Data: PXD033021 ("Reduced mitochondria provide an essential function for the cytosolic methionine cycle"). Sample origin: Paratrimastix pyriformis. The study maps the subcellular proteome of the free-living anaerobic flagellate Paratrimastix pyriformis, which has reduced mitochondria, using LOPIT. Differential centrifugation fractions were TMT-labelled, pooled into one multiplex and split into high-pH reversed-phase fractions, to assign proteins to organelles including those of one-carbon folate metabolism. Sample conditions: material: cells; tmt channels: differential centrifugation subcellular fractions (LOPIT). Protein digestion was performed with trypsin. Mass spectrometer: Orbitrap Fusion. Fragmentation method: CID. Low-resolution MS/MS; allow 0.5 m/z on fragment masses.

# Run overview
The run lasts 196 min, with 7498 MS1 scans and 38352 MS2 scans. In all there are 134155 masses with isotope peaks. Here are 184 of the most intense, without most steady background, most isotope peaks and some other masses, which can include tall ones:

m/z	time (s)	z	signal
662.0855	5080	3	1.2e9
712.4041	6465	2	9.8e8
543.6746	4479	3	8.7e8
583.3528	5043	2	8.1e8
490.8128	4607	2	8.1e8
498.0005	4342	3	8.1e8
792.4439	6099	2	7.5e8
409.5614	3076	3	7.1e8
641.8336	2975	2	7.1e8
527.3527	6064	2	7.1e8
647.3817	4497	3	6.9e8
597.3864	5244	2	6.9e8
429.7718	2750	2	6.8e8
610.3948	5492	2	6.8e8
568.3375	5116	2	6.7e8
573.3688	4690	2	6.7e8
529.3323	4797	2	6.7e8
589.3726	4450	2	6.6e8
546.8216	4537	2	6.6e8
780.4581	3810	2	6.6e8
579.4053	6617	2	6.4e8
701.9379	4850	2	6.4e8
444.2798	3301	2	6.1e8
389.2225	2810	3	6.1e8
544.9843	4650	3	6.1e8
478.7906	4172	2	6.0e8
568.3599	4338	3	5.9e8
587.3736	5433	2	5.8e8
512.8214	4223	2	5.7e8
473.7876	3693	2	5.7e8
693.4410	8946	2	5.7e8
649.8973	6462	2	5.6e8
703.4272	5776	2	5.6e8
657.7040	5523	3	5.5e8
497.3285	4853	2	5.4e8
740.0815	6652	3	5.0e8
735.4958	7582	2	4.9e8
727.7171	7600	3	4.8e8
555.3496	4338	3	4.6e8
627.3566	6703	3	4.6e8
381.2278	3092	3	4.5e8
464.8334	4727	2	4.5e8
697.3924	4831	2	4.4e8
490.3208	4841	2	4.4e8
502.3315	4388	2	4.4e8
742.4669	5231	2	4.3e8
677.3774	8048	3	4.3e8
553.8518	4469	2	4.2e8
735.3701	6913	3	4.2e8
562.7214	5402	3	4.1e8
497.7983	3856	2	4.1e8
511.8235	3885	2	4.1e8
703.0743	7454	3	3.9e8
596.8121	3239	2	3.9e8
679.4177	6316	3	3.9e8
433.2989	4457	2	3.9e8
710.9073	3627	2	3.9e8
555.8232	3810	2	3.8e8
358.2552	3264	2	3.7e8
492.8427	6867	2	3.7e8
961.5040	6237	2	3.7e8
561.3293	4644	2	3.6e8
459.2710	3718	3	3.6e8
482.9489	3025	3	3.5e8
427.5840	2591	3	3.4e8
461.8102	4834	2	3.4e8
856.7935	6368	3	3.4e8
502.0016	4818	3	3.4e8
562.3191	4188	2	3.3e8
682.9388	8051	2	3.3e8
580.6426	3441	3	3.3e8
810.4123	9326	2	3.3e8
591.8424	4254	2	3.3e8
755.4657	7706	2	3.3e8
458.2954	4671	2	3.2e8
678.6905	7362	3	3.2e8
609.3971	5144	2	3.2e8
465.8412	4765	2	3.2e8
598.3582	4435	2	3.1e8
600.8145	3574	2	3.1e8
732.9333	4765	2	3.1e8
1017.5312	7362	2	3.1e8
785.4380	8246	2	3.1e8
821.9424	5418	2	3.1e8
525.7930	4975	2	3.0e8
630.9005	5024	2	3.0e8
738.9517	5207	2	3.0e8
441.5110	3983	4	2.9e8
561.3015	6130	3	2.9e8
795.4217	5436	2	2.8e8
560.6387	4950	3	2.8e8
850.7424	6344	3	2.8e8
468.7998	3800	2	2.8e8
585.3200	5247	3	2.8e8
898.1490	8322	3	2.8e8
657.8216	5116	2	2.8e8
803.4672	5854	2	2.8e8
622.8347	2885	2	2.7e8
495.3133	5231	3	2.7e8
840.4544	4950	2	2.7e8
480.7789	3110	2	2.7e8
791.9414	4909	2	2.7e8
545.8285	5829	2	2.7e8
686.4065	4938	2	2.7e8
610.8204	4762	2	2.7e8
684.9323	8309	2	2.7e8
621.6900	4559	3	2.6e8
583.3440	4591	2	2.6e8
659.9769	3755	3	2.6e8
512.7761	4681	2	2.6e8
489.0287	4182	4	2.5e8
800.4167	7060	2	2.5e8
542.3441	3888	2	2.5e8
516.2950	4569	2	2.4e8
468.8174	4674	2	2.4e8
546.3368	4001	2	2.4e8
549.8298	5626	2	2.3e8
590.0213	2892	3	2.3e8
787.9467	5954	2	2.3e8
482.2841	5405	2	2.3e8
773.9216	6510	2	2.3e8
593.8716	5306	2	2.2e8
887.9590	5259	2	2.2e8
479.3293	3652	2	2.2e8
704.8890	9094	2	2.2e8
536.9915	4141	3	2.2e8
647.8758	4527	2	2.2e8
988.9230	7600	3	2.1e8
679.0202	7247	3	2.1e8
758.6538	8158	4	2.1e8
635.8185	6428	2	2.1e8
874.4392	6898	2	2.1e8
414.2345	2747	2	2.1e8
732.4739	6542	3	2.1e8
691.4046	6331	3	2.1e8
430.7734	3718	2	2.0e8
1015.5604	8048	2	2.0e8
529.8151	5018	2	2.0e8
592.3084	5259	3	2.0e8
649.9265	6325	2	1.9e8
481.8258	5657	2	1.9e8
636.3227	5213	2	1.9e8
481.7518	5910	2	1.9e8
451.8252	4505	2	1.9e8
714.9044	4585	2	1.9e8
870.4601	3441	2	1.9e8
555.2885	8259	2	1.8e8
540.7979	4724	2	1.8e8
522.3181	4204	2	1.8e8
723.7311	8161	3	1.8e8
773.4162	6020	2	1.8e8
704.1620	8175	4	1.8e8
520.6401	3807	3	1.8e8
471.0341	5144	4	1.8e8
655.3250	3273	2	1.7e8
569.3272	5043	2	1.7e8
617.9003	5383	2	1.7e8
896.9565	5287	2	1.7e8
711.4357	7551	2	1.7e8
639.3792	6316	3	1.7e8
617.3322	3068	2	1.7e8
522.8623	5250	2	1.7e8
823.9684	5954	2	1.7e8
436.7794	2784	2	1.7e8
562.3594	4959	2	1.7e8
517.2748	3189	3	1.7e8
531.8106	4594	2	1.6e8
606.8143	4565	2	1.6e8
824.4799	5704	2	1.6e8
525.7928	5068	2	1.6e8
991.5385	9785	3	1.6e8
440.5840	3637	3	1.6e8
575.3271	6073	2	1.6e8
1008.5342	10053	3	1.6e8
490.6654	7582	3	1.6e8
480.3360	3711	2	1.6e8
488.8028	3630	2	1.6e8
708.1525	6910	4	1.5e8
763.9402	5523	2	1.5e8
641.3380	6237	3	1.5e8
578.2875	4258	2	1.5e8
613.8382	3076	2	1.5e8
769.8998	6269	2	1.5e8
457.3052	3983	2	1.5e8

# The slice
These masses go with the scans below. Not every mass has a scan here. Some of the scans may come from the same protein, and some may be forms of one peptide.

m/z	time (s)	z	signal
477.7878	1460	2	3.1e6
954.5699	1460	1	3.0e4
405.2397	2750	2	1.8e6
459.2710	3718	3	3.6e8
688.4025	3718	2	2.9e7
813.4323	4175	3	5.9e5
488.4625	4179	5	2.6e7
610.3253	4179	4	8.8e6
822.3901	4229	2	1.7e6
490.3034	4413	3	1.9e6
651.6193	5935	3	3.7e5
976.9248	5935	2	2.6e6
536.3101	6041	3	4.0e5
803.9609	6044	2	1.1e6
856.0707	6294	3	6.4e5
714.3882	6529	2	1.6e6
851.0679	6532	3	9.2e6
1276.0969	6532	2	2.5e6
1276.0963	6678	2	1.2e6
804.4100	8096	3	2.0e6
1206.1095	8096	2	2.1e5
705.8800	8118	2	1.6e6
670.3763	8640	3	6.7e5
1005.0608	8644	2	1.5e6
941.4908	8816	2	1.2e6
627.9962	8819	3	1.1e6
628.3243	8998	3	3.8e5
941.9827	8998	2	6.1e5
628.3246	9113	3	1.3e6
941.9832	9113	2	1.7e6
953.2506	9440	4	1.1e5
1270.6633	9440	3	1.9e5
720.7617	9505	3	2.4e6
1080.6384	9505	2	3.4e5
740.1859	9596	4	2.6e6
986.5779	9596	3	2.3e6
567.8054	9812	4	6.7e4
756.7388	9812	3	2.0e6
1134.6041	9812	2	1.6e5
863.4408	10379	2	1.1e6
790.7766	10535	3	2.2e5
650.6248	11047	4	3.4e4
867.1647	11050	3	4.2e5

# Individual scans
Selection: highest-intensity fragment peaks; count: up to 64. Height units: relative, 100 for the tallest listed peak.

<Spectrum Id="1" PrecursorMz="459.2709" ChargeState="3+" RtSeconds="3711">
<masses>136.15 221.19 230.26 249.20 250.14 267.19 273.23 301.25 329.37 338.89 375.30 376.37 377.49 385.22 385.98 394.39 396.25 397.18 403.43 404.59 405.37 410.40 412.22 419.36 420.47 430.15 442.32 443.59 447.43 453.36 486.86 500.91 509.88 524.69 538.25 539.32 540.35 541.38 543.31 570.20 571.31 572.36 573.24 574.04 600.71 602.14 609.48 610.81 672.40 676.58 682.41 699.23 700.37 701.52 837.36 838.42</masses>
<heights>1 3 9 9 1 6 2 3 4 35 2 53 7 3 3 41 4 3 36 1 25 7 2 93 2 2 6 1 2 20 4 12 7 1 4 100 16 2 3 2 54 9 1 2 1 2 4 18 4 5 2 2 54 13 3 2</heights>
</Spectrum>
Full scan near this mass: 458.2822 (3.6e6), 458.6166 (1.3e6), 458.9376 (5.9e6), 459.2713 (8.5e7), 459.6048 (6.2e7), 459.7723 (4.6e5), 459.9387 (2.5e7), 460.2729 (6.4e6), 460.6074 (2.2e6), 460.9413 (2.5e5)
Sequence: [TMT6plex]-VLEEHYK[TMT6plex] 99%
Fragment annotation:
301.25 → a1
329.37 → b1
338.89 → y3 2+
376.37 → y1
377.49 → y1 isotope
394.39 → y4-H2O 2+
403.43 → y4 2+
419.36 → b5 2+
442.32 → b2
453.36 → prec-H2O 3+
500.91 → b6 2+
539.32 → y2
540.35 → y2 isotope
543.31 → a3
571.31 → b3
572.36 → b3 isotope
700.37 → b4
701.52 → b4 isotope
837.36 → b5
838.42 → b5 isotope

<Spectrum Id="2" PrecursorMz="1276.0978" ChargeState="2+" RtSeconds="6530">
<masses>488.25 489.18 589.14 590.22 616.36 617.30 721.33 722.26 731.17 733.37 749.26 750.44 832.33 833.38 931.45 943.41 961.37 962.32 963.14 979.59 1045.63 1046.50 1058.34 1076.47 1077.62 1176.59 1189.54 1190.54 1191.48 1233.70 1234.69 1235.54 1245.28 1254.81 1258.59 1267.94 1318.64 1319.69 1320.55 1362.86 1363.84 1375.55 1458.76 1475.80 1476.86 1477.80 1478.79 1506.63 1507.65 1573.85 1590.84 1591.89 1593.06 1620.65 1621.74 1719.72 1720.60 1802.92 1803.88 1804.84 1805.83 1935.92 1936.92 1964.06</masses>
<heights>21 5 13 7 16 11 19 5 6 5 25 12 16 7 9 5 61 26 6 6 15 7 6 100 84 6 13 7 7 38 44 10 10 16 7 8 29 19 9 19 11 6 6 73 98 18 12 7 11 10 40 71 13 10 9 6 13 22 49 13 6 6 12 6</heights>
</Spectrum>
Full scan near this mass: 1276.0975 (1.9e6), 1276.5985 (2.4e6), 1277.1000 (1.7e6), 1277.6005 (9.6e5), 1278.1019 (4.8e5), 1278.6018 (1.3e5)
Sequence: [TMT6plex]-EETC[Carbamidomethyl]PDDIEGMNVSQ[Deamidated]GIVTAR 95%
Fragment annotation:
488.25 → b2
489.18 → b2 isotope
589.14 → y11 2+ or b3
616.36 → y6
721.33 → a4
749.26 → b4
750.44 → b4 isotope
832.33 → y8
833.38 → y8 isotope
931.45 → y9
943.41 → b6-H2O
961.37 → b6
962.32 → b6 isotope
1045.63 → y10
1046.50 → y10 isotope
1058.34 → b7-H2O
1076.47 → b7
1077.62 → b7 isotope
1176.59 → y11
1189.54 → b8
1190.54 → b8 isotope
1233.70 → y12
1318.64 → b9
1319.69 → b9 isotope
1362.86 → y13
1363.84 → y13 isotope
1375.55 → b10
1458.76 → y14-NH3
1475.80 → y14
1506.63 → b11
1573.85 → y15-NH3
1590.84 → y15
1620.65 → b12
1621.74 → b12 isotope
1719.72 → b13
1802.92 → y17
1935.92 → b15

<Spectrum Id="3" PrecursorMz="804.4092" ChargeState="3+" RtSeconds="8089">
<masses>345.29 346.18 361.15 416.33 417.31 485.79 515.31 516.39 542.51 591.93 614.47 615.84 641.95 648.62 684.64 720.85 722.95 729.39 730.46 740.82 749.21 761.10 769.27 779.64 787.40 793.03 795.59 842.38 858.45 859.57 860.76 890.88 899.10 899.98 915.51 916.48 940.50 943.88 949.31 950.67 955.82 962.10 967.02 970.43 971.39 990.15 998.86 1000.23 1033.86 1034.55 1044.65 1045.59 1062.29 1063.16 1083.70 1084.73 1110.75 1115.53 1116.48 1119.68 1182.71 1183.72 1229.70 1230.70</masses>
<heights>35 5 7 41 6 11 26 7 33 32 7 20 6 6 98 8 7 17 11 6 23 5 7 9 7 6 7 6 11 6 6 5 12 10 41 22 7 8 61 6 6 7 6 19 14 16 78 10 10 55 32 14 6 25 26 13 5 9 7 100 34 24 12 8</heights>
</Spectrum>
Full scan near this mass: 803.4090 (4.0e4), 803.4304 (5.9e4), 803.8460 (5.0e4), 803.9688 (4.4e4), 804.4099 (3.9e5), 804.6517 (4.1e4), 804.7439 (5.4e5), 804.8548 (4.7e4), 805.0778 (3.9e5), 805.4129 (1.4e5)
Sequence: [TMT6plex]-MPYGEYLVNAQ[Deamidated]GEDVVAGIR 98%
Fragment annotation:
345.29 → y3
361.15 → b1
416.33 → y4
417.31 → y4 isotope
485.79 → b6 2+
515.31 → y5
516.39 → y5 isotope
542.51 → b7 2+
591.93 → b8 2+
614.47 → y6
684.64 → b10 2+
729.39 → y7
749.21 → b11 2+
858.45 → y8
859.57 → y8 isotope
915.51 → y9
916.48 → y9 isotope
949.31 → b15 2+
970.43 → b6
971.39 → b6 isotope
998.86 → b16 2+
1033.86 → b17 2+
1044.65 → y10
1045.59 → y10 isotope
1083.70 → b7
1084.73 → b7 isotope
1115.53 → y11
1116.48 → y11 isotope
1182.71 → b8
1183.72 → b8 isotope
1229.70 → y12
1230.70 → y12 isotope

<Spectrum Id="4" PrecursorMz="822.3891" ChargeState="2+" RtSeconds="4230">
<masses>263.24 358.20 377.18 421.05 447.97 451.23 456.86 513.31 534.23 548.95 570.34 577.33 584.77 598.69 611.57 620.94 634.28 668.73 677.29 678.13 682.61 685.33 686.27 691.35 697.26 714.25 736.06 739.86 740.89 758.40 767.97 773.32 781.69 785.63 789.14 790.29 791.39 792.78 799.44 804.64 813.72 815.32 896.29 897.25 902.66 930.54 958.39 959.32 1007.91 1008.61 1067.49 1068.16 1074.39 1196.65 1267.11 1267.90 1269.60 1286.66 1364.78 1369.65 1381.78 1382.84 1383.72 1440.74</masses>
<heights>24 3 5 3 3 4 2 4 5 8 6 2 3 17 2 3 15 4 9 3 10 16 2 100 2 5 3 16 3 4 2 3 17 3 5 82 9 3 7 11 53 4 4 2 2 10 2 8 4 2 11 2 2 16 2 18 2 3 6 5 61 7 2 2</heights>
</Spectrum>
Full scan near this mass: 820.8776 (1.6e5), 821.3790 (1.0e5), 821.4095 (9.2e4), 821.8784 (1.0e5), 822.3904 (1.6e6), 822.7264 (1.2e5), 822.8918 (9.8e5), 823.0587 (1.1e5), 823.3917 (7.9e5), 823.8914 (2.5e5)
Sequence: [TMT6plex]-QLVDNMHEANPM[Oxidation] 99%
Fragment annotation:
263.24 → y2
358.20 → b1
377.18 → y3
570.34 → b3
577.33 → y5
598.69 → b8 2+
634.28 → b9 2+
685.33 → b4
686.27 → b4 isotope
691.35 → b10 2+
697.26 → y6-NH3
714.25 → y6
739.86 → b11 2+
781.69 → b5-H2O
799.44 → b5
813.72 → prec-H2O 2+
930.54 → b6
959.32 → y8
1067.49 → b7
1074.39 → y9
1196.65 → b8
1267.90 → b9
1269.60 → y11-NH3
1286.66 → y11
1364.78 → b10-NH3
1381.78 → b10
1382.84 → b10 isotope

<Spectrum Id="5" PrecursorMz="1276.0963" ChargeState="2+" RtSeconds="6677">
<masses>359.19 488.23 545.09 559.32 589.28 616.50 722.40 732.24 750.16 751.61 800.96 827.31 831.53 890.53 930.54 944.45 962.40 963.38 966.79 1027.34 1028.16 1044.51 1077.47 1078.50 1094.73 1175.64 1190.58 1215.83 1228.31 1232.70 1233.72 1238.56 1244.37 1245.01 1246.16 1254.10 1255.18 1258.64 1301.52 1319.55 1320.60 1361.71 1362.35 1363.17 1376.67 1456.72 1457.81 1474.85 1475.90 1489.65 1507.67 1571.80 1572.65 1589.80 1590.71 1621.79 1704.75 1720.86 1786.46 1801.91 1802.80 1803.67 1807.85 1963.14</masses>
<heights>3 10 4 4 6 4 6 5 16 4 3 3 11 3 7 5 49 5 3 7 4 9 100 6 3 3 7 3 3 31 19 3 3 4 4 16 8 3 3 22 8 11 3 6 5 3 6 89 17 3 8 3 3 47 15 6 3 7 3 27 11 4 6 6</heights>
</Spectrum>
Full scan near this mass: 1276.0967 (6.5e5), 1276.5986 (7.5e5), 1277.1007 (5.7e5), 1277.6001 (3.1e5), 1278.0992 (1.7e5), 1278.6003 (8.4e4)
Sequence: no reliable match

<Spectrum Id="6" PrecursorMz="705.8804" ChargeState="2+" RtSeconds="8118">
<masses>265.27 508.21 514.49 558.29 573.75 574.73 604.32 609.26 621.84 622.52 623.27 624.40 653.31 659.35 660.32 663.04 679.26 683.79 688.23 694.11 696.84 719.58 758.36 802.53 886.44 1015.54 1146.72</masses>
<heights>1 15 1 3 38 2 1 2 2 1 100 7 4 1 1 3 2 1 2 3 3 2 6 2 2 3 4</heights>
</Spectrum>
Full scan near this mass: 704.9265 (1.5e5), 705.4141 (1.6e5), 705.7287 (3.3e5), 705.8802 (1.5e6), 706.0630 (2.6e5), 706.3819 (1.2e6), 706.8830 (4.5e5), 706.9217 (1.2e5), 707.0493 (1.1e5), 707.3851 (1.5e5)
Sequence: [TMT6plex]-GTAVTVQEMVF 90%
Fragment annotation:
508.21 → y4-NH3
558.29 → b4
653.31 → y5
659.35 → b5
696.84 → prec-H2O 2+
758.36 → b6
886.44 → b7
1015.54 → b8
1146.72 → b9

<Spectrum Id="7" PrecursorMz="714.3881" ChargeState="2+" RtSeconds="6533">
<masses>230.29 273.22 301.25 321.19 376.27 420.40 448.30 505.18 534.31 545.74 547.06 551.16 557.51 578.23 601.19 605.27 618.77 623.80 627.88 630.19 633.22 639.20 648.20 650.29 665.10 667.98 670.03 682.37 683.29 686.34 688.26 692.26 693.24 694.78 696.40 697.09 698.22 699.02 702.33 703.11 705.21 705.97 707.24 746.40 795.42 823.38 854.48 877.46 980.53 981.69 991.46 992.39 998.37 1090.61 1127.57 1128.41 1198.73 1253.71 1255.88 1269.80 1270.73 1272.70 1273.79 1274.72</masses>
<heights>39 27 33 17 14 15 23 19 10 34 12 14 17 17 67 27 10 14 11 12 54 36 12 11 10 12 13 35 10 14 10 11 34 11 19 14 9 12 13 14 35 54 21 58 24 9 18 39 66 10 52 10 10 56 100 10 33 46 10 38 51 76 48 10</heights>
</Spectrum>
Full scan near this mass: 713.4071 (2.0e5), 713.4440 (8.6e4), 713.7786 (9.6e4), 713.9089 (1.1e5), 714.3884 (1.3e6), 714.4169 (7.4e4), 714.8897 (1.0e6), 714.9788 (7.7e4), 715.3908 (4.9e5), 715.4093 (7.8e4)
Sequence: [TMT6plex]-AFGQLMNVYR 99%
Fragment annotation:
273.22 → a1
301.25 → b1
321.19 → y2-NH3
448.30 → b2
505.18 → b3
534.31 → y4-NH3
551.16 → y4
605.27 → a4
633.22 → b4
682.37 → y5
683.29 → y5 isotope
705.21 → prec-H2O 2+
746.40 → b5
795.42 → y6
877.46 → b6
980.53 → y8
981.69 → y8 isotope
991.46 → b7
992.39 → b7 isotope
1090.61 → b8
1127.57 → y9
1128.41 → y9 isotope
1253.71 → b9

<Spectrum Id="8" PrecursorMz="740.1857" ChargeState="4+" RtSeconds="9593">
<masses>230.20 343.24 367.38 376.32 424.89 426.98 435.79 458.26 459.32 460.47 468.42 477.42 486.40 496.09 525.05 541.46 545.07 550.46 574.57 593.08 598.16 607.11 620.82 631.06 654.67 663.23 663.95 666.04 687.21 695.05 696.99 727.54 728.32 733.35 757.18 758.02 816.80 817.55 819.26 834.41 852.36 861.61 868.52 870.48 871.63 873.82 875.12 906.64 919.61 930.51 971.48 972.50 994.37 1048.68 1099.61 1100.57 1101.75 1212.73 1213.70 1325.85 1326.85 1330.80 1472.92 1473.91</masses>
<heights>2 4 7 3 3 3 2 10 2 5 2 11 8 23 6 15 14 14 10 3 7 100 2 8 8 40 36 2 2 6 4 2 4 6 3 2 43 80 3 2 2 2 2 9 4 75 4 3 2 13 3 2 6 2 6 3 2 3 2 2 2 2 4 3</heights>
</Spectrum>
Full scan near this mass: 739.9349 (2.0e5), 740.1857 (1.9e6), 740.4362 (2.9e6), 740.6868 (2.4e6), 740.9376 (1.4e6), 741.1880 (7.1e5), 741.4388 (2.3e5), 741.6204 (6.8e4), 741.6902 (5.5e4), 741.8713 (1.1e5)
Sequence: [TMT6plex]-IDPN[Deamidated]SLTQLLFPQLVEADK[TMT6plex]K[TMT6plex] 90%
Fragment annotation:
343.24 → b1
367.38 → y2 2+
376.32 → y1
424.89 → y3 2+
458.26 → b2
459.32 → b2 isotope
460.47 → y4 2+
486.40 → b7 2+
525.05 → y5 2+
545.07 → y10 3+
550.46 → b8 2+
574.57 → y6 2+
607.11 → b9 2+
631.06 → y7 2+
654.67 → b10-H2O 2+
663.23 → b10 2+ or y13 3+
695.05 → y8 2+
696.99 → y14 3+
733.35 → y2
816.80 → y10 2+
870.48 → b6
871.63 → b6 isotope
873.82 → y11 2+
919.61 → y4
930.51 → y12 2+
971.48 → b7
972.50 → b7 isotope
994.37 → y13 2+
1048.68 → y5
1099.61 → b8
1100.57 → b8 isotope
1212.73 → b9
1213.70 → b9 isotope
1325.85 → b10
1326.85 → b10 isotope
1472.92 → b11
1473.91 → b11 isotope

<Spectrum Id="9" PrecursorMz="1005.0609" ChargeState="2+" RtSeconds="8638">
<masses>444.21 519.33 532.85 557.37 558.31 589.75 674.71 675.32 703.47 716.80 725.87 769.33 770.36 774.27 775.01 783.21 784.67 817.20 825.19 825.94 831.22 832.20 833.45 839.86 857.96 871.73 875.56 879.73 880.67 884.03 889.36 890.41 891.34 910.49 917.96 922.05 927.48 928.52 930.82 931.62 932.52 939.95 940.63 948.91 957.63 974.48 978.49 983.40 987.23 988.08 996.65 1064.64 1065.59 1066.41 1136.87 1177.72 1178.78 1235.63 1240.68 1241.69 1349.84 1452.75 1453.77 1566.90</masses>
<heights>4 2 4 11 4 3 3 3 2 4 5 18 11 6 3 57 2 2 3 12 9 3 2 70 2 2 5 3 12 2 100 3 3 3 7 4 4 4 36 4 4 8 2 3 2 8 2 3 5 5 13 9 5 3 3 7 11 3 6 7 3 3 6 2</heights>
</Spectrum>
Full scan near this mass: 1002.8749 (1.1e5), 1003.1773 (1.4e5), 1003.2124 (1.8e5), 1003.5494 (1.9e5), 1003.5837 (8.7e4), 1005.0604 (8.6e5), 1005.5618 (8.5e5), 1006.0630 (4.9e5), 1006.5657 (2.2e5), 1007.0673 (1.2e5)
Sequence: [TMT6plex]-ITLPDGTHLGNTDIVTL 99%
Fragment annotation:
444.21 → b2
557.37 → b3
558.31 → b3 isotope
769.33 → b5
770.36 → b5 isotope
783.21 → b13 2+ or y15 2+
839.86 → b14 2+
889.36 → b15 2+
930.82 → b16-H2O 2+
939.95 → b16 2+
1064.64 → b8
1177.72 → b9
1240.68 → y12
1452.75 → y14

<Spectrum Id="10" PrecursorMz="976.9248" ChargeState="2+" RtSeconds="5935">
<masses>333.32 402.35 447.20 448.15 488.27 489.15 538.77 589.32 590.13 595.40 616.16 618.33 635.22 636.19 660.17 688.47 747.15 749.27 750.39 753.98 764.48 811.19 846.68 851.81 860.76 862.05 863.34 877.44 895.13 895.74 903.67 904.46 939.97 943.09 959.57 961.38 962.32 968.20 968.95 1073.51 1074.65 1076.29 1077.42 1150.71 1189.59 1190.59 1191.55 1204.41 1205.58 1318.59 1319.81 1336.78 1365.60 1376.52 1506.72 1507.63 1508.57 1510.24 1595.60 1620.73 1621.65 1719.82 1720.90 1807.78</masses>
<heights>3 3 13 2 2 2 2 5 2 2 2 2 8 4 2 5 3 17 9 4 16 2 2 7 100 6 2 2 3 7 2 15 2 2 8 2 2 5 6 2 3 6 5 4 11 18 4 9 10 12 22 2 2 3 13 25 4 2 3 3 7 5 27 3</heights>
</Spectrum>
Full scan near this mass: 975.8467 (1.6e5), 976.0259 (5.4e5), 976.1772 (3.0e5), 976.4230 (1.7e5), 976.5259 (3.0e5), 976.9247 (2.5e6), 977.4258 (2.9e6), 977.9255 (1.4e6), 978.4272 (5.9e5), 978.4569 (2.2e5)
Compared with scan 2, this peptide measures about 598.35 Da lighter. Shared peaks include scan 2's b4, b6, b7, b8, b9, b11, b12 and b13. Shifted by that mass: that scan's y9 to 333.32 (y3 here), y10 to 447.20 (y4 here), y12 to 635.22 (y6 here), y13 to 764.48 (y7 here), y14 to 877.44 (y8 here).
Sequence: [TMT6plex]-EETC[Carbamidomethyl]PDDIEGMNVSQ 99%
Fragment annotation:
333.32 → y3
447.20 → y4
448.15 → y4 isotope
488.27 → b2
589.32 → b3
590.13 → b3 isotope
618.33 → y6-NH3
635.22 → y6
636.19 → y6 isotope
747.15 → y7-NH3
749.27 → b4
750.39 → b4 isotope
764.48 → y7
877.44 → y8
961.38 → b6
1076.29 → b7
1189.59 → b8
1204.41 → y11
1318.59 → b9
1506.72 → b11
1620.73 → b12
1719.82 → b13

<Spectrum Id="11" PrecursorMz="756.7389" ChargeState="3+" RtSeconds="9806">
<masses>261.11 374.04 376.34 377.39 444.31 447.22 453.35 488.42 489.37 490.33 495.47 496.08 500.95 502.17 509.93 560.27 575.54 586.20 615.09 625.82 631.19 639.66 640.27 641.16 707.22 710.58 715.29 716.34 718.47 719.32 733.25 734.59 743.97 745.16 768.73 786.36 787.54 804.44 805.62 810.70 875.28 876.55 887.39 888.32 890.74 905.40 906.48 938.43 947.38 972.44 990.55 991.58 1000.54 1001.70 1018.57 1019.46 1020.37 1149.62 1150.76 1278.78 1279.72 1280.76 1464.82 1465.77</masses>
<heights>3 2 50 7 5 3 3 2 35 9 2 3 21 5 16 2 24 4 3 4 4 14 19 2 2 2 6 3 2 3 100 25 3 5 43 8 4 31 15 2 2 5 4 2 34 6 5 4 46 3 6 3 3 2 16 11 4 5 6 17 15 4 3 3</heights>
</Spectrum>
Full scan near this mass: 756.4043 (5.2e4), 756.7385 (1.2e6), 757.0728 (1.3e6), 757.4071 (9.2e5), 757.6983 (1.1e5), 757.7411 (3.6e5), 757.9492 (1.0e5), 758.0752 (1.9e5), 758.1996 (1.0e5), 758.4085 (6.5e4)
Sequence: [TMT6plex]-VEGAFATIMEWAN[Deamidated]EIK[TMT6plex] 95%
Fragment annotation:
376.34 → y1
377.39 → y1 isotope
489.37 → y2
490.33 → y2 isotope
500.95 → b8-H2O 2+
509.93 → b8 2+
560.27 → y7 2+
575.54 → b9 2+
586.20 → b4
625.82 → y8 2+
640.27 → b10 2+
768.73 → y11 2+ or b12 2+
786.36 → b6-H2O or y5-H2O
804.44 → y5 or b6
887.39 → b7-H2O
888.32 → b7-H2O isotope
890.74 → b14 2+
905.40 → b7
947.38 → b15 2+
972.44 → y6-H2O
990.55 → y6
991.58 → y6 isotope
1000.54 → b8-H2O
1001.70 → b8-H2O isotope
1018.57 → b8
1019.46 → b8 isotope
1149.62 → b9
1278.78 → b10
1279.72 → b10 isotope

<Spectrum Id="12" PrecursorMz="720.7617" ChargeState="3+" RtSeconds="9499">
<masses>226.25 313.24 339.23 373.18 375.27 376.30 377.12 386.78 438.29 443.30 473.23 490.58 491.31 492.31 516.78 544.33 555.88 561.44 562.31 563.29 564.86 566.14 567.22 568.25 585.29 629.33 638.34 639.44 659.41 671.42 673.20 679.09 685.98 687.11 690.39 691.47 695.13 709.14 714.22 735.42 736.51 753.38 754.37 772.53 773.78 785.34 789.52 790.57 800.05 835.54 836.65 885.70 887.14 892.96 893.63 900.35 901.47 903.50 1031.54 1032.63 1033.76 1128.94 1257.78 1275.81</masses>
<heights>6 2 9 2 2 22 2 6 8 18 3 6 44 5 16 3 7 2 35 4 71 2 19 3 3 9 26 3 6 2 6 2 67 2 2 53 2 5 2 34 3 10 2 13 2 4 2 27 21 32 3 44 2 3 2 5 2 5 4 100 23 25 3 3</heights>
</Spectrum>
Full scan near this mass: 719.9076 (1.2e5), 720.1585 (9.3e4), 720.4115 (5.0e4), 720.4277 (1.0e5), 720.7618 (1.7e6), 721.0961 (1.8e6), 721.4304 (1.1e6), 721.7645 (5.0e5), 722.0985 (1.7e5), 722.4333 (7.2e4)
Sequence: [TMT6plex]-SLTQLLFPQLVEADK[TMT6plex] 99%
Fragment annotation:
376.30 → y1
377.12 → y1 isotope
443.30 → b6 2+ or y6-H2O 2+
473.23 → y2-H2O
491.31 → y2
492.31 → y2 isotope
516.78 → b7 2+ or y7 2+
544.33 → y3-H2O
555.88 → y8-H2O 2+
562.31 → y3
563.29 → y3 isotope
564.86 → y8 2+
629.33 → b9 2+ or y9-H2O 2+
638.34 → y9 2+
659.41 → b4
685.98 → b10 2+
691.47 → y4
695.13 → y10 2+
735.42 → b11 2+
772.53 → b5
790.57 → y5
800.05 → b12 2+
835.54 → b13 2+
885.70 → b6
892.96 → b14 2+
903.50 → y6
1031.54 → y7
1032.63 → b7
1033.76 → b7 isotope
1257.78 → b9
1275.81 → y9

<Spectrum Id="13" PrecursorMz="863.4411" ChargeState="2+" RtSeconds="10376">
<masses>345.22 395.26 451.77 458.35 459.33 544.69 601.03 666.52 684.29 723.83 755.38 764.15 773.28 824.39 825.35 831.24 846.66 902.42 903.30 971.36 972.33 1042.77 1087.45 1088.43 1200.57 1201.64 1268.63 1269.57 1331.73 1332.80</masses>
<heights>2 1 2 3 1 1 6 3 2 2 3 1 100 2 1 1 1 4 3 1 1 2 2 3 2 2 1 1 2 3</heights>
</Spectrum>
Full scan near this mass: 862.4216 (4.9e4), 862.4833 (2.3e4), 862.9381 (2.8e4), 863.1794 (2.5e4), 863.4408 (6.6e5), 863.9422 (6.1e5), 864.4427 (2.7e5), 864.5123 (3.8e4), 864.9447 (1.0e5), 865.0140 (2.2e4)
Sequence: [TMT6plex]-DLPEAFGQLMNVY 90%
Fragment annotation:
458.35 → b2
459.33 → b2 isotope
666.52 → b4-H2O
755.38 → b5
824.39 → y7
825.35 → y7 isotope
902.42 → b6
903.30 → b6 isotope
1200.57 → b9
1331.73 → b10

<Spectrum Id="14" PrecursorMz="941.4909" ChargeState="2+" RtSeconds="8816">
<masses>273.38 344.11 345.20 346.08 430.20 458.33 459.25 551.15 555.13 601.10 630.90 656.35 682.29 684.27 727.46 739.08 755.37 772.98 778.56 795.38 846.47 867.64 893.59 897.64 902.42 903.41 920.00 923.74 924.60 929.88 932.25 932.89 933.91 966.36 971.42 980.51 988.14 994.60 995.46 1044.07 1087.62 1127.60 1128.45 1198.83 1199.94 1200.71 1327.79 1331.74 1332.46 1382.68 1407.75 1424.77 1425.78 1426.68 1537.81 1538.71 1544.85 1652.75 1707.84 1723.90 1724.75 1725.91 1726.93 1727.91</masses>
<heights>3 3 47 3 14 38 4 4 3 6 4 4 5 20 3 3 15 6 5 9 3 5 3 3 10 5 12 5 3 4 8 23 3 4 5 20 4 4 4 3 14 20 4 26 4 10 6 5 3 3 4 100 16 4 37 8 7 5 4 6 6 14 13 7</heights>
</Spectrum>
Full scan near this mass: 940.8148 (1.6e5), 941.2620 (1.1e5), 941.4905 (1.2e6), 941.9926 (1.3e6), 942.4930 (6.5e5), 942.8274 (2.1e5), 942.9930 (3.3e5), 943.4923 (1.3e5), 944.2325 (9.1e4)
Against scan 13, this peptide measures about 156.10 Da heavier. The peaks in common include that scan's b2, b5, b6, b9 and b10. Moved by the same mass: that scan's y7 to 980.51 (y8 here).
Sequence: [TMT6plex]-DLPEAFGQLMNVYR 99%
Fragment annotation:
345.20 → b1
430.20 → a2
458.33 → b2
459.25 → b2 isotope
656.35 → a4
682.29 → y5
684.27 → b4
727.46 → a5
755.37 → b5
795.38 → y6
902.42 → b6
903.41 → b6 isotope
932.25 → prec-H2O 2+
980.51 → y8
1087.62 → b8
1127.60 → y9
1128.45 → y9 isotope
1198.83 → y10
1199.94 → y10 isotope
1200.71 → b9
1327.79 → y11
1331.74 → b10
1407.75 → y12-NH3
1424.77 → y12
1425.78 → y12 isotope
1537.81 → y13
1538.71 → y13 isotope
1544.85 → b12
1707.84 → b13

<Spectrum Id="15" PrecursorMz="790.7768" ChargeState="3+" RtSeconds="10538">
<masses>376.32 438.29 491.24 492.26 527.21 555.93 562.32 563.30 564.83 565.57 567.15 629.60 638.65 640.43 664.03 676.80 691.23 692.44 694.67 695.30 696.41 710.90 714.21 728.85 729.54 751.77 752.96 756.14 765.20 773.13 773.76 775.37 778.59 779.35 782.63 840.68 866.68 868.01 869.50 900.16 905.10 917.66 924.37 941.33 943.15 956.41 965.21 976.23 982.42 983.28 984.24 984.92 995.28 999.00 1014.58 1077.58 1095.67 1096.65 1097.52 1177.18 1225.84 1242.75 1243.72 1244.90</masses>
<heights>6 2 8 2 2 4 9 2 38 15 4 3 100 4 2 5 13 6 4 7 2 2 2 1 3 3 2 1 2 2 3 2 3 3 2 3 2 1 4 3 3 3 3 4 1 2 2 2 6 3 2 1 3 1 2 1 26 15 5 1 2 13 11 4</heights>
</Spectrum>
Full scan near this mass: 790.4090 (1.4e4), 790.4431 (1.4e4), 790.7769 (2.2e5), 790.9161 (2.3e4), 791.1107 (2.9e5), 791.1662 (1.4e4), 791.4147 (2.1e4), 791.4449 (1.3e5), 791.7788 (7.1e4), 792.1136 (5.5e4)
Compared with scan 12, this peptide measures about 210.05 Da heavier. Recurring here: scan 12's y1, y2, y3, y4, y8 2+ and y9 2+. Moved by the same mass, divided by the ion's charge: that scan's b4 to 869.50 (b8 here), b5 to 982.42 (b9 here), b6 to 1095.67 (b10 here), b7 to 1242.75 (b11 here), b11 2+ to 840.68 (b15 2+ here).
Sequence: IDPNSLTQLLFPQLVEADK[TMT6plex] 99%
Fragment annotation:
376.32 → y1
491.24 → y2
492.26 → y2 isotope
562.32 → y3
563.30 → y3 isotope
564.83 → y8 2+
638.65 → y9 2+
640.43 → b6
691.23 → y4
751.77 → y11 2+
840.68 → b15 2+
869.50 → b8
905.10 → b16 2+
982.42 → b9
983.28 → b9 isotope
1095.67 → b10
1096.65 → b10 isotope
1242.75 → b11
1243.72 → b11 isotope

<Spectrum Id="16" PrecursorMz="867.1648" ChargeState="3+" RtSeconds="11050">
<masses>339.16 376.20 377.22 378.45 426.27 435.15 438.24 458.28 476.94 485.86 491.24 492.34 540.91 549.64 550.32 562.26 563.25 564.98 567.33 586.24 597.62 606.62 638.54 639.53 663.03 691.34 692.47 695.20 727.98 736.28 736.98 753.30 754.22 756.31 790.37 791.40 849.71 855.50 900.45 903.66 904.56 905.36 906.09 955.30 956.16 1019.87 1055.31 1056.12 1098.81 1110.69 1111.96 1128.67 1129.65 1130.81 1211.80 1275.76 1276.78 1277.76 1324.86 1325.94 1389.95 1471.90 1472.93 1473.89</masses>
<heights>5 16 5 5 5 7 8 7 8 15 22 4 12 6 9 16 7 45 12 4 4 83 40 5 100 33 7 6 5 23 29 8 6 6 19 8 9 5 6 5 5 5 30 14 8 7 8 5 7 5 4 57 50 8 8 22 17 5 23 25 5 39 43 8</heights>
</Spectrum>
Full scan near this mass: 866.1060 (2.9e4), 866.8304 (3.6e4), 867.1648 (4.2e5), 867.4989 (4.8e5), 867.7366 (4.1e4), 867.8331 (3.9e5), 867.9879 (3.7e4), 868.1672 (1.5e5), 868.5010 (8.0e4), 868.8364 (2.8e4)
Relative to scan 15, the neutral mass is about 229.16 Da heavier. Shared peaks include scan 15's y1, y2, y3, y4, y8 2+ and y9 2+. Shifted by that mass, divided by the ion's charge: that scan's b10 to 1324.86, b11 to 1471.90, b15 2+ to 955.30.
Sequence: [TMT6plex]-IDPNSLTQLLFPQLVEADK[TMT6plex] 99%
Fragment annotation:
376.20 → y1
377.22 → y1 isotope
458.28 → b2
485.86 → b7 2+
491.24 → y2
492.34 → y2 isotope
562.26 → y3
563.25 → y3 isotope
564.98 → y8 2+
606.62 → b9 2+
638.54 → y9 2+
663.03 → b10 2+
691.34 → y4
692.47 → y4 isotope
736.28 → b11 2+
756.31 → b5
790.37 → y5
791.40 → y5 isotope
955.30 → b15 2+
1110.69 → y8-H2O
1128.67 → y8
1129.65 → y8 isotope
1275.76 → y9
1276.78 → y9 isotope
1324.86 → b10
1471.90 → b11
1472.93 → b11 isotope

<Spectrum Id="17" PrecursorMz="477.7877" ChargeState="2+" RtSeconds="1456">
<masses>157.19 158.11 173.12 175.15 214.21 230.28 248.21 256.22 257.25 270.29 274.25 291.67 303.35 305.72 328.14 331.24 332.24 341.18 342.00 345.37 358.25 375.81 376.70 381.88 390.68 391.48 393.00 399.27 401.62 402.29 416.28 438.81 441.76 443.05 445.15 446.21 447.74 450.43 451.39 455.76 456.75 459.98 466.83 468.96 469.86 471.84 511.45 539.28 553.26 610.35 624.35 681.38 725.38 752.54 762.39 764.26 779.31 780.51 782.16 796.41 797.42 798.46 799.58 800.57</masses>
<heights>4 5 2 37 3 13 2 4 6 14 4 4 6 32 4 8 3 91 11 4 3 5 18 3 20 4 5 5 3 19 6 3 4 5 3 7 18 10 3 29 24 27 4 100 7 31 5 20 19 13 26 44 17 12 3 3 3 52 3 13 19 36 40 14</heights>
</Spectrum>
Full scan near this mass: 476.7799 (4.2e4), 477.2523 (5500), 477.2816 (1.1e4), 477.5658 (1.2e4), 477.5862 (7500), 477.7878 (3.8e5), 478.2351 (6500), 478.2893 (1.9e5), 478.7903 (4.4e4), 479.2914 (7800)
Sequence: [TMT6plex]-TAHAAVR 90%
Fragment annotation:
157.19 → y1-H2O
158.11 → y1-NH3
175.15 → y1
256.22 → y2-H2O
257.25 → y2-NH3
274.25 → y2
305.72 → b4 2+
331.24 → b1
341.18 → b5 2+
345.37 → y3
399.27 → y4-NH3
402.29 → b2
416.28 → y4
468.96 → prec-H2O 2+
539.28 → b3
553.26 → y5
610.35 → b4
624.35 → y6
681.38 → b5
762.39 → b6-H2O
780.51 → b6

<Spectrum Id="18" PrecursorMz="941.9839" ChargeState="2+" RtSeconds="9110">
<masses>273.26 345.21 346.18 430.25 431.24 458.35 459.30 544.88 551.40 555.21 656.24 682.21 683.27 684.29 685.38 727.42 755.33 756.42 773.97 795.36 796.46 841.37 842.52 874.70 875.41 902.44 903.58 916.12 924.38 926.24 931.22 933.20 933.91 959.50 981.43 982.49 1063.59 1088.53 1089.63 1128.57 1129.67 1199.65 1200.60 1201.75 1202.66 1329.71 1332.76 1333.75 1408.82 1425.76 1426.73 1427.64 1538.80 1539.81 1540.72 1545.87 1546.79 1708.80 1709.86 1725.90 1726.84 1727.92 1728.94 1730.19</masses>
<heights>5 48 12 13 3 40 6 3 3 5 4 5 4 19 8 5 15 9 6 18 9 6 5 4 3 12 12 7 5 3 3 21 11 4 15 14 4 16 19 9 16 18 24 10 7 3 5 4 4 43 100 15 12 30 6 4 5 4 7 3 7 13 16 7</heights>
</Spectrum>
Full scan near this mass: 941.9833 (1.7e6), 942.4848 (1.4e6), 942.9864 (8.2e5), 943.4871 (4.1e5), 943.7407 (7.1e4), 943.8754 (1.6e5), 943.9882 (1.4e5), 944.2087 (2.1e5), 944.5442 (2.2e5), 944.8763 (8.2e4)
Against scan 14, this peptide measures about 0.99 Da heavier. Recurring here: scan 14's b1, b2, b4, b5, b6, y5 and y6.
Sequence: [TMT6plex]-DLPEAFGQ[Deamidated]LMNVYR 99%
Fragment annotation:
345.21 → b1
430.25 → a2
458.35 → b2
459.30 → b2 isotope
551.40 → y4
555.21 → b3
682.21 → y5
684.29 → b4
685.38 → b4 isotope
727.42 → a5
755.33 → b5
795.36 → y6
796.46 → y6 isotope
902.44 → b6
924.38 → y7
933.20 → prec-H2O 2+
959.50 → b7
981.43 → y8
1088.53 → b8
1128.57 → y9
1199.65 → y10
1332.76 → b10
1333.75 → b10 isotope
1425.76 → y12
1538.80 → y13
1545.87 → b12
1708.80 → b13

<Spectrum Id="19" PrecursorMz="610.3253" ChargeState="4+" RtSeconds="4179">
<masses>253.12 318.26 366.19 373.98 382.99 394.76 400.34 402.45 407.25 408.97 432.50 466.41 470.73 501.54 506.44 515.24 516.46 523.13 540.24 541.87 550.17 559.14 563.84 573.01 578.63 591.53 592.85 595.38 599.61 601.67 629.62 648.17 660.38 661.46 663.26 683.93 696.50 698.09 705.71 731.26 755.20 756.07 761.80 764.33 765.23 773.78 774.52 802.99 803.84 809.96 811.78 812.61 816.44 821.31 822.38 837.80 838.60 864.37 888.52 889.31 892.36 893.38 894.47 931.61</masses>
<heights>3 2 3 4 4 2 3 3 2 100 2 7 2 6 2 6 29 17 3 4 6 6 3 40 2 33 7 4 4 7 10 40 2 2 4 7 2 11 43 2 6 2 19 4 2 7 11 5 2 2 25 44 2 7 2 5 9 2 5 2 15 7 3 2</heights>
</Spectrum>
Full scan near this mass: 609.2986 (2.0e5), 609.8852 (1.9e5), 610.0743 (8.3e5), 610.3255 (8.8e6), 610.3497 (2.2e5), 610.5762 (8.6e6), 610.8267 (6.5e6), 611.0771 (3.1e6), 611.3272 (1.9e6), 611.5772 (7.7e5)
Sequence: [TMT6plex]-C[Carbamidomethyl]C[Carbamidomethyl]ITGAHDLHIDVANK[TMT6plex]R 99%
Fragment annotation:
408.97 → y5 2+
516.46 → y11 3+
523.13 → y7 2+
550.17 → b2
573.01 → b8 2+
591.53 → y8 2+
629.62 → b9 2+
648.17 → y9 2+
663.26 → b3
698.09 → b10 2+
705.71 → y10 2+
764.33 → b4
765.23 → b4 isotope
811.78 → b12 2+
816.44 → y5
821.31 → b5
822.38 → b5 isotope
892.36 → b6
893.38 → b6 isotope
931.61 → y6

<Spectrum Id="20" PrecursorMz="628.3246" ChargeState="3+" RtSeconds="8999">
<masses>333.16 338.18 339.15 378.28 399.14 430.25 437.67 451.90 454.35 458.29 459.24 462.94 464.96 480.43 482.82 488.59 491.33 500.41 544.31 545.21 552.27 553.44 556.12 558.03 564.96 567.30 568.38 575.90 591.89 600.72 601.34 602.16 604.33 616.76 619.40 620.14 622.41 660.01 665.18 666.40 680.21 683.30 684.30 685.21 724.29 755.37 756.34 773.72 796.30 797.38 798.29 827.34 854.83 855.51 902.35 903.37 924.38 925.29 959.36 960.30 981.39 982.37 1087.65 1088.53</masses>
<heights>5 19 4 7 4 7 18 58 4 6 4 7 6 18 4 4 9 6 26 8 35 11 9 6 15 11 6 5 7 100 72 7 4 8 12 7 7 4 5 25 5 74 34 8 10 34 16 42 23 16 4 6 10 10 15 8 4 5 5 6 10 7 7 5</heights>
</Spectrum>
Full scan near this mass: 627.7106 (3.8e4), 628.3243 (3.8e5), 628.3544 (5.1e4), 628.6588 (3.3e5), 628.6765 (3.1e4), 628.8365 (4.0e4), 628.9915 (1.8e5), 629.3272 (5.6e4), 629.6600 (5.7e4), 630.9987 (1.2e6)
Same neutral mass as scan 18, at another charge, but 2 min earlier. A modification may sit on another residue here, which would move the fragments between the two sites. The peaks in common include scan 18's b2, b5, b6, y7 and y8.
Sequence: [TMT6plex]-DLPEAFGQLMN[Deamidated]VYR 98%
Fragment annotation:
338.18 → y2
430.25 → a2
451.90 → b6 2+
458.29 → b2
462.94 → y7 2+
480.43 → b7 2+
491.33 → y8 2+
544.31 → b8 2+
552.27 → y4
553.44 → y4 isotope
564.96 → y9 2+
600.72 → b9 2+ or y10 2+
666.40 → b10 2+ or b4-H2O
683.30 → y5
724.29 → b11 2+
755.37 → b5
756.34 → b5 isotope
773.72 → b12 2+
796.30 → y6
854.83 → b13 2+
902.35 → b6
903.37 → b6 isotope
924.38 → y7
981.39 → y8
982.37 → y8 isotope
1087.65 → b8
1088.53 → b8 isotope

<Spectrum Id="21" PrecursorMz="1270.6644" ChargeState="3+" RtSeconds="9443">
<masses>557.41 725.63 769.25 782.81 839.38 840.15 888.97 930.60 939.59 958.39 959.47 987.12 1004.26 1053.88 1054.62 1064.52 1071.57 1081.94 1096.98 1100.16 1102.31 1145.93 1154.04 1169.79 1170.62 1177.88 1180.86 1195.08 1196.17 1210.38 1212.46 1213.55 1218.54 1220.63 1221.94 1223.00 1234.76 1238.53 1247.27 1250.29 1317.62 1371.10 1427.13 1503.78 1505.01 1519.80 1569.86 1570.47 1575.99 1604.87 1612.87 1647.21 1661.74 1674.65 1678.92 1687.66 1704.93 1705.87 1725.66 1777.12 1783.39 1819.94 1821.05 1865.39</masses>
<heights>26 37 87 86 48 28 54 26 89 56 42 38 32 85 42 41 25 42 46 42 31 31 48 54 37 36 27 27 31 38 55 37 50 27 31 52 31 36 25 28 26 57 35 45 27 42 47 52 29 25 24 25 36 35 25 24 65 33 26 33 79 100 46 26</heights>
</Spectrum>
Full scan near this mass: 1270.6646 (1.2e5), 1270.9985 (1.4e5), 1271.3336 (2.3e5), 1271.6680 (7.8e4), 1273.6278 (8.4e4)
Compared with scan 9, the neutral mass is about 1800.86 Da heavier. Recurring here: that scan's b3, b5, b8, b14 2+, b15 2+ and b16 2+.
Sequence: [TMT6plex]-ITLPDGTHLGNTDIVTLDGGSGEVFLGEVAIQDAR 99%
Fragment annotation:
557.41 → b3
725.63 → b12 2+
769.25 → b5
782.81 → b13 2+
839.38 → b14 2+
888.97 → b15 2+
930.60 → b16-H2O 2+
939.59 → b16 2+
958.39 → y9
959.47 → y9 isotope
1053.88 → b18 2+
1064.52 → b8
1071.57 → y10
1081.94 → b19 2+
1154.04 → b21 2+
1180.86 → y23 2+
1218.54 → y11
1234.76 → b10
1247.27 → b23 2+
1317.62 → y12
1427.13 → b26 2+
1503.78 → y14
1519.80 → b28 2+
1604.87 → b30 2+
1661.74 → b31 2+
1704.93 → y17
1705.87 → y17 isotope
1725.66 → b32 2+
1777.12 → b15
1783.39 → b33 2+
1819.94 → y18
1821.05 → y18 isotope

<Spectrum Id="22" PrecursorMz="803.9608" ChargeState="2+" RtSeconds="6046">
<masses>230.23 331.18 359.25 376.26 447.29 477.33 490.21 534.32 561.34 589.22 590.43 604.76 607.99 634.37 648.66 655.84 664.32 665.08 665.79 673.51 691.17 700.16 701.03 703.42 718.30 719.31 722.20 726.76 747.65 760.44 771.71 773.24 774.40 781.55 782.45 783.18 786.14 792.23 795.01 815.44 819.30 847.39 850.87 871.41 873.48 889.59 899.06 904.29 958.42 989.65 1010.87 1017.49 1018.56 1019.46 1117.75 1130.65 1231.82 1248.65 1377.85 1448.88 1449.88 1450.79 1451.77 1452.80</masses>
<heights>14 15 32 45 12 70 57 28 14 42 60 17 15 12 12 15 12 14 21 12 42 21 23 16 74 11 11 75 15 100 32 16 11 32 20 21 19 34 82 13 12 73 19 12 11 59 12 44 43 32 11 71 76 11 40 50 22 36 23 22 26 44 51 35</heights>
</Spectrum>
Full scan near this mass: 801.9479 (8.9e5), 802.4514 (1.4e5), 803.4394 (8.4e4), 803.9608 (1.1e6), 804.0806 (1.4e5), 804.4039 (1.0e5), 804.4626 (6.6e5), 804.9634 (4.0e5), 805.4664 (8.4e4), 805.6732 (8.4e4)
Sequence: [TMT6plex]-EMVEEGLITK[TMT6plex] 99%
Fragment annotation:
331.18 → a1
359.25 → b1
376.26 → y1
477.33 → y2
490.21 → b2
561.34 → a3
589.22 → b3
590.43 → y3
703.42 → y4
718.30 → b4
719.31 → b4 isotope
760.44 → y5
795.01 → prec-H2O 2+
847.39 → b5
889.59 → y6
904.29 → b6
1017.49 → b7
1018.56 → y7
1019.46 → y7 isotope
1117.75 → y8
1130.65 → b8
1248.65 → y9

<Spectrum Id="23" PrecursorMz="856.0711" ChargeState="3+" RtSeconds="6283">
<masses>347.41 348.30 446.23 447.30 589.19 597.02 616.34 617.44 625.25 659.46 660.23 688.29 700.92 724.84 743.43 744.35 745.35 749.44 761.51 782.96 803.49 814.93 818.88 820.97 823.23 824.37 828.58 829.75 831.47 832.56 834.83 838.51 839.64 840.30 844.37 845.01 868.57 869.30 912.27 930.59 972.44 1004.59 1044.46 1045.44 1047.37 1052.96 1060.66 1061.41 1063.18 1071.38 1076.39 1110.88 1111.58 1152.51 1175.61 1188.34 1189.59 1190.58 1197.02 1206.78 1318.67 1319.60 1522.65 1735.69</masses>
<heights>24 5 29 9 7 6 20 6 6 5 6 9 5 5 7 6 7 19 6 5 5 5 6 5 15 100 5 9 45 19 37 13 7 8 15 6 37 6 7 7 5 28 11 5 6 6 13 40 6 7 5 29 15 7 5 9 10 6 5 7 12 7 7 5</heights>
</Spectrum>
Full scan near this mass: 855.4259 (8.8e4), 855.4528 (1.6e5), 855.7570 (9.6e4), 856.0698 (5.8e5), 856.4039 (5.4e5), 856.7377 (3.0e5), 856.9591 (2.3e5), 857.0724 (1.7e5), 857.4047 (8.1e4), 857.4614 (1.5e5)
Compared with scan 2, this peptide measures about 15.01 Da heavier. Recurring here: that scan's b4, b7, b8, b9 and y6.
Sequence: [TMT6plex]-EETC[Carbamidomethyl]PDDIEGM[Oxidation]NVSQGIVTAR 99%
Fragment annotation:
347.41 → y3
446.23 → y4
447.30 → y4 isotope
589.19 → b3
616.34 → y6
617.44 → y6 isotope
688.29 → b10 2+
749.44 → b4
803.49 → y15 2+
818.88 → b12 2+
831.47 → y8
832.56 → y8 isotope
868.57 → b13 2+
930.59 → y9
1004.59 → b16 2+
1044.46 → y10
1045.44 → y10 isotope
1061.41 → b17 2+
1076.39 → b7
1110.88 → b18 2+
1189.59 → b8
1190.58 → b8 isotope
1318.67 → b9
1319.60 → b9 isotope
1522.65 → b11
1735.69 → b13

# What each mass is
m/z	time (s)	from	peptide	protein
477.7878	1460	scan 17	[TMT6plex]-TAHAAVR	PPDK
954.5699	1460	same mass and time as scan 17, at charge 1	[TMT6plex]-TAHAAVR	PPDK
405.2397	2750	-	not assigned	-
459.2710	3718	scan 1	[TMT6plex]-VLEEHYK[TMT6plex]	PPDK
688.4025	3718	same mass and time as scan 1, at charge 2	[TMT6plex]-VLEEHYK[TMT6plex]	PPDK
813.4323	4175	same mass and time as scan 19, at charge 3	[TMT6plex]-C[Carbamidomethyl]C[Carbamidomethyl]ITGAHDLHIDVANK[TMT6plex]R	PPDK
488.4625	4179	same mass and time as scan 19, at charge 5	[TMT6plex]-C[Carbamidomethyl]C[Carbamidomethyl]ITGAHDLHIDVANK[TMT6plex]R	PPDK
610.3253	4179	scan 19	[TMT6plex]-C[Carbamidomethyl]C[Carbamidomethyl]ITGAHDLHIDVANK[TMT6plex]R	PPDK
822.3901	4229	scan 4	[TMT6plex]-QLVDNMHEANPM[Oxidation]	PPDK
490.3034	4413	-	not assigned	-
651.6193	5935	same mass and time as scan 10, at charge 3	[TMT6plex]-EETC[Carbamidomethyl]PDDIEGMNVSQ	PPDK
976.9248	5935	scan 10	[TMT6plex]-EETC[Carbamidomethyl]PDDIEGMNVSQ	PPDK
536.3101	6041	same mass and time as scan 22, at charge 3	[TMT6plex]-EMVEEGLITK[TMT6plex]	PPDK
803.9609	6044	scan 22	[TMT6plex]-EMVEEGLITK[TMT6plex]	PPDK
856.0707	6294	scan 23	[TMT6plex]-EETC[Carbamidomethyl]PDDIEGM[Oxidation]NVSQGIVTAR	PPDK
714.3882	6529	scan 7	[TMT6plex]-AFGQLMNVYR	PPDK
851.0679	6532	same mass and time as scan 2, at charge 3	[TMT6plex]-EETC[Carbamidomethyl]PDDIEGMNVSQ[Deamidated]GIVTAR	PPDK
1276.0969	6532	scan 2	[TMT6plex]-EETC[Carbamidomethyl]PDDIEGMNVSQ[Deamidated]GIVTAR	PPDK
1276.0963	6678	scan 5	not assigned	-
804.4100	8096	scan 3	[TMT6plex]-MPYGEYLVNAQ[Deamidated]GEDVVAGIR	PPDK
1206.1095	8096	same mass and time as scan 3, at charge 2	[TMT6plex]-MPYGEYLVNAQ[Deamidated]GEDVVAGIR	PPDK
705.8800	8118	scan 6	[TMT6plex]-GTAVTVQEMVF	PPDK
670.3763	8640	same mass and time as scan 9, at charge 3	[TMT6plex]-ITLPDGTHLGNTDIVTL	PPDK
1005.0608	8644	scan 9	[TMT6plex]-ITLPDGTHLGNTDIVTL	PPDK
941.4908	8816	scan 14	[TMT6plex]-DLPEAFGQLMNVYR	PPDK
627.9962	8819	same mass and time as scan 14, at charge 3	[TMT6plex]-DLPEAFGQLMNVYR	PPDK
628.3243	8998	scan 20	[TMT6plex]-DLPEAFGQLMN[Deamidated]VYR	PPDK
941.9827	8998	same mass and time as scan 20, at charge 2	[TMT6plex]-DLPEAFGQLMN[Deamidated]VYR	PPDK
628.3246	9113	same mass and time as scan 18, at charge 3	[TMT6plex]-DLPEAFGQ[Deamidated]LMNVYR	PPDK
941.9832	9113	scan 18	[TMT6plex]-DLPEAFGQ[Deamidated]LMNVYR	PPDK
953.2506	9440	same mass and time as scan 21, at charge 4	[TMT6plex]-ITLPDGTHLGNTDIVTLDGGSGEVFLGEVAIQDAR	PPDK
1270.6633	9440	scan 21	[TMT6plex]-ITLPDGTHLGNTDIVTLDGGSGEVFLGEVAIQDAR	PPDK
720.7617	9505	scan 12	[TMT6plex]-SLTQLLFPQLVEADK[TMT6plex]	PPDK
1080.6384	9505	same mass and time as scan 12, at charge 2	[TMT6plex]-SLTQLLFPQLVEADK[TMT6plex]	PPDK
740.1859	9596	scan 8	[TMT6plex]-IDPN[Deamidated]SLTQLLFPQLVEADK[TMT6plex]K[TMT6plex]	PPDK
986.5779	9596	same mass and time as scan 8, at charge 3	[TMT6plex]-IDPN[Deamidated]SLTQLLFPQLVEADK[TMT6plex]K[TMT6plex]	PPDK
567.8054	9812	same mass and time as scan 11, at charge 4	[TMT6plex]-VEGAFATIMEWAN[Deamidated]EIK[TMT6plex]	PPDK
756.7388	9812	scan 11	[TMT6plex]-VEGAFATIMEWAN[Deamidated]EIK[TMT6plex]	PPDK
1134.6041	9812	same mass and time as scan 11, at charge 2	[TMT6plex]-VEGAFATIMEWAN[Deamidated]EIK[TMT6plex]	PPDK
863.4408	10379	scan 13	[TMT6plex]-DLPEAFGQLMNVY	PPDK
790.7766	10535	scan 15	IDPNSLTQLLFPQLVEADK[TMT6plex]	PPDK
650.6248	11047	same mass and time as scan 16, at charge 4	[TMT6plex]-IDPNSLTQLLFPQLVEADK[TMT6plex]	PPDK
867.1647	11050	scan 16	[TMT6plex]-IDPNSLTQLLFPQLVEADK[TMT6plex]	PPDK

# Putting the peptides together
- Scans 1, 2, 3, 4, 6, 7, 8, 9, 10, 11, 12, 13, 14, 15, 16, 17, 18, 19, 20, 21, 22 and 23: 18 peptides of Pyruvate, phosphate dikinase (PPDK, A0SNX6). These scans cover residues 228-238, 261-280, 291-311, 336-342, 346-355, 362-381, 423-443, 460-527 and 645-656 of its 878 residues.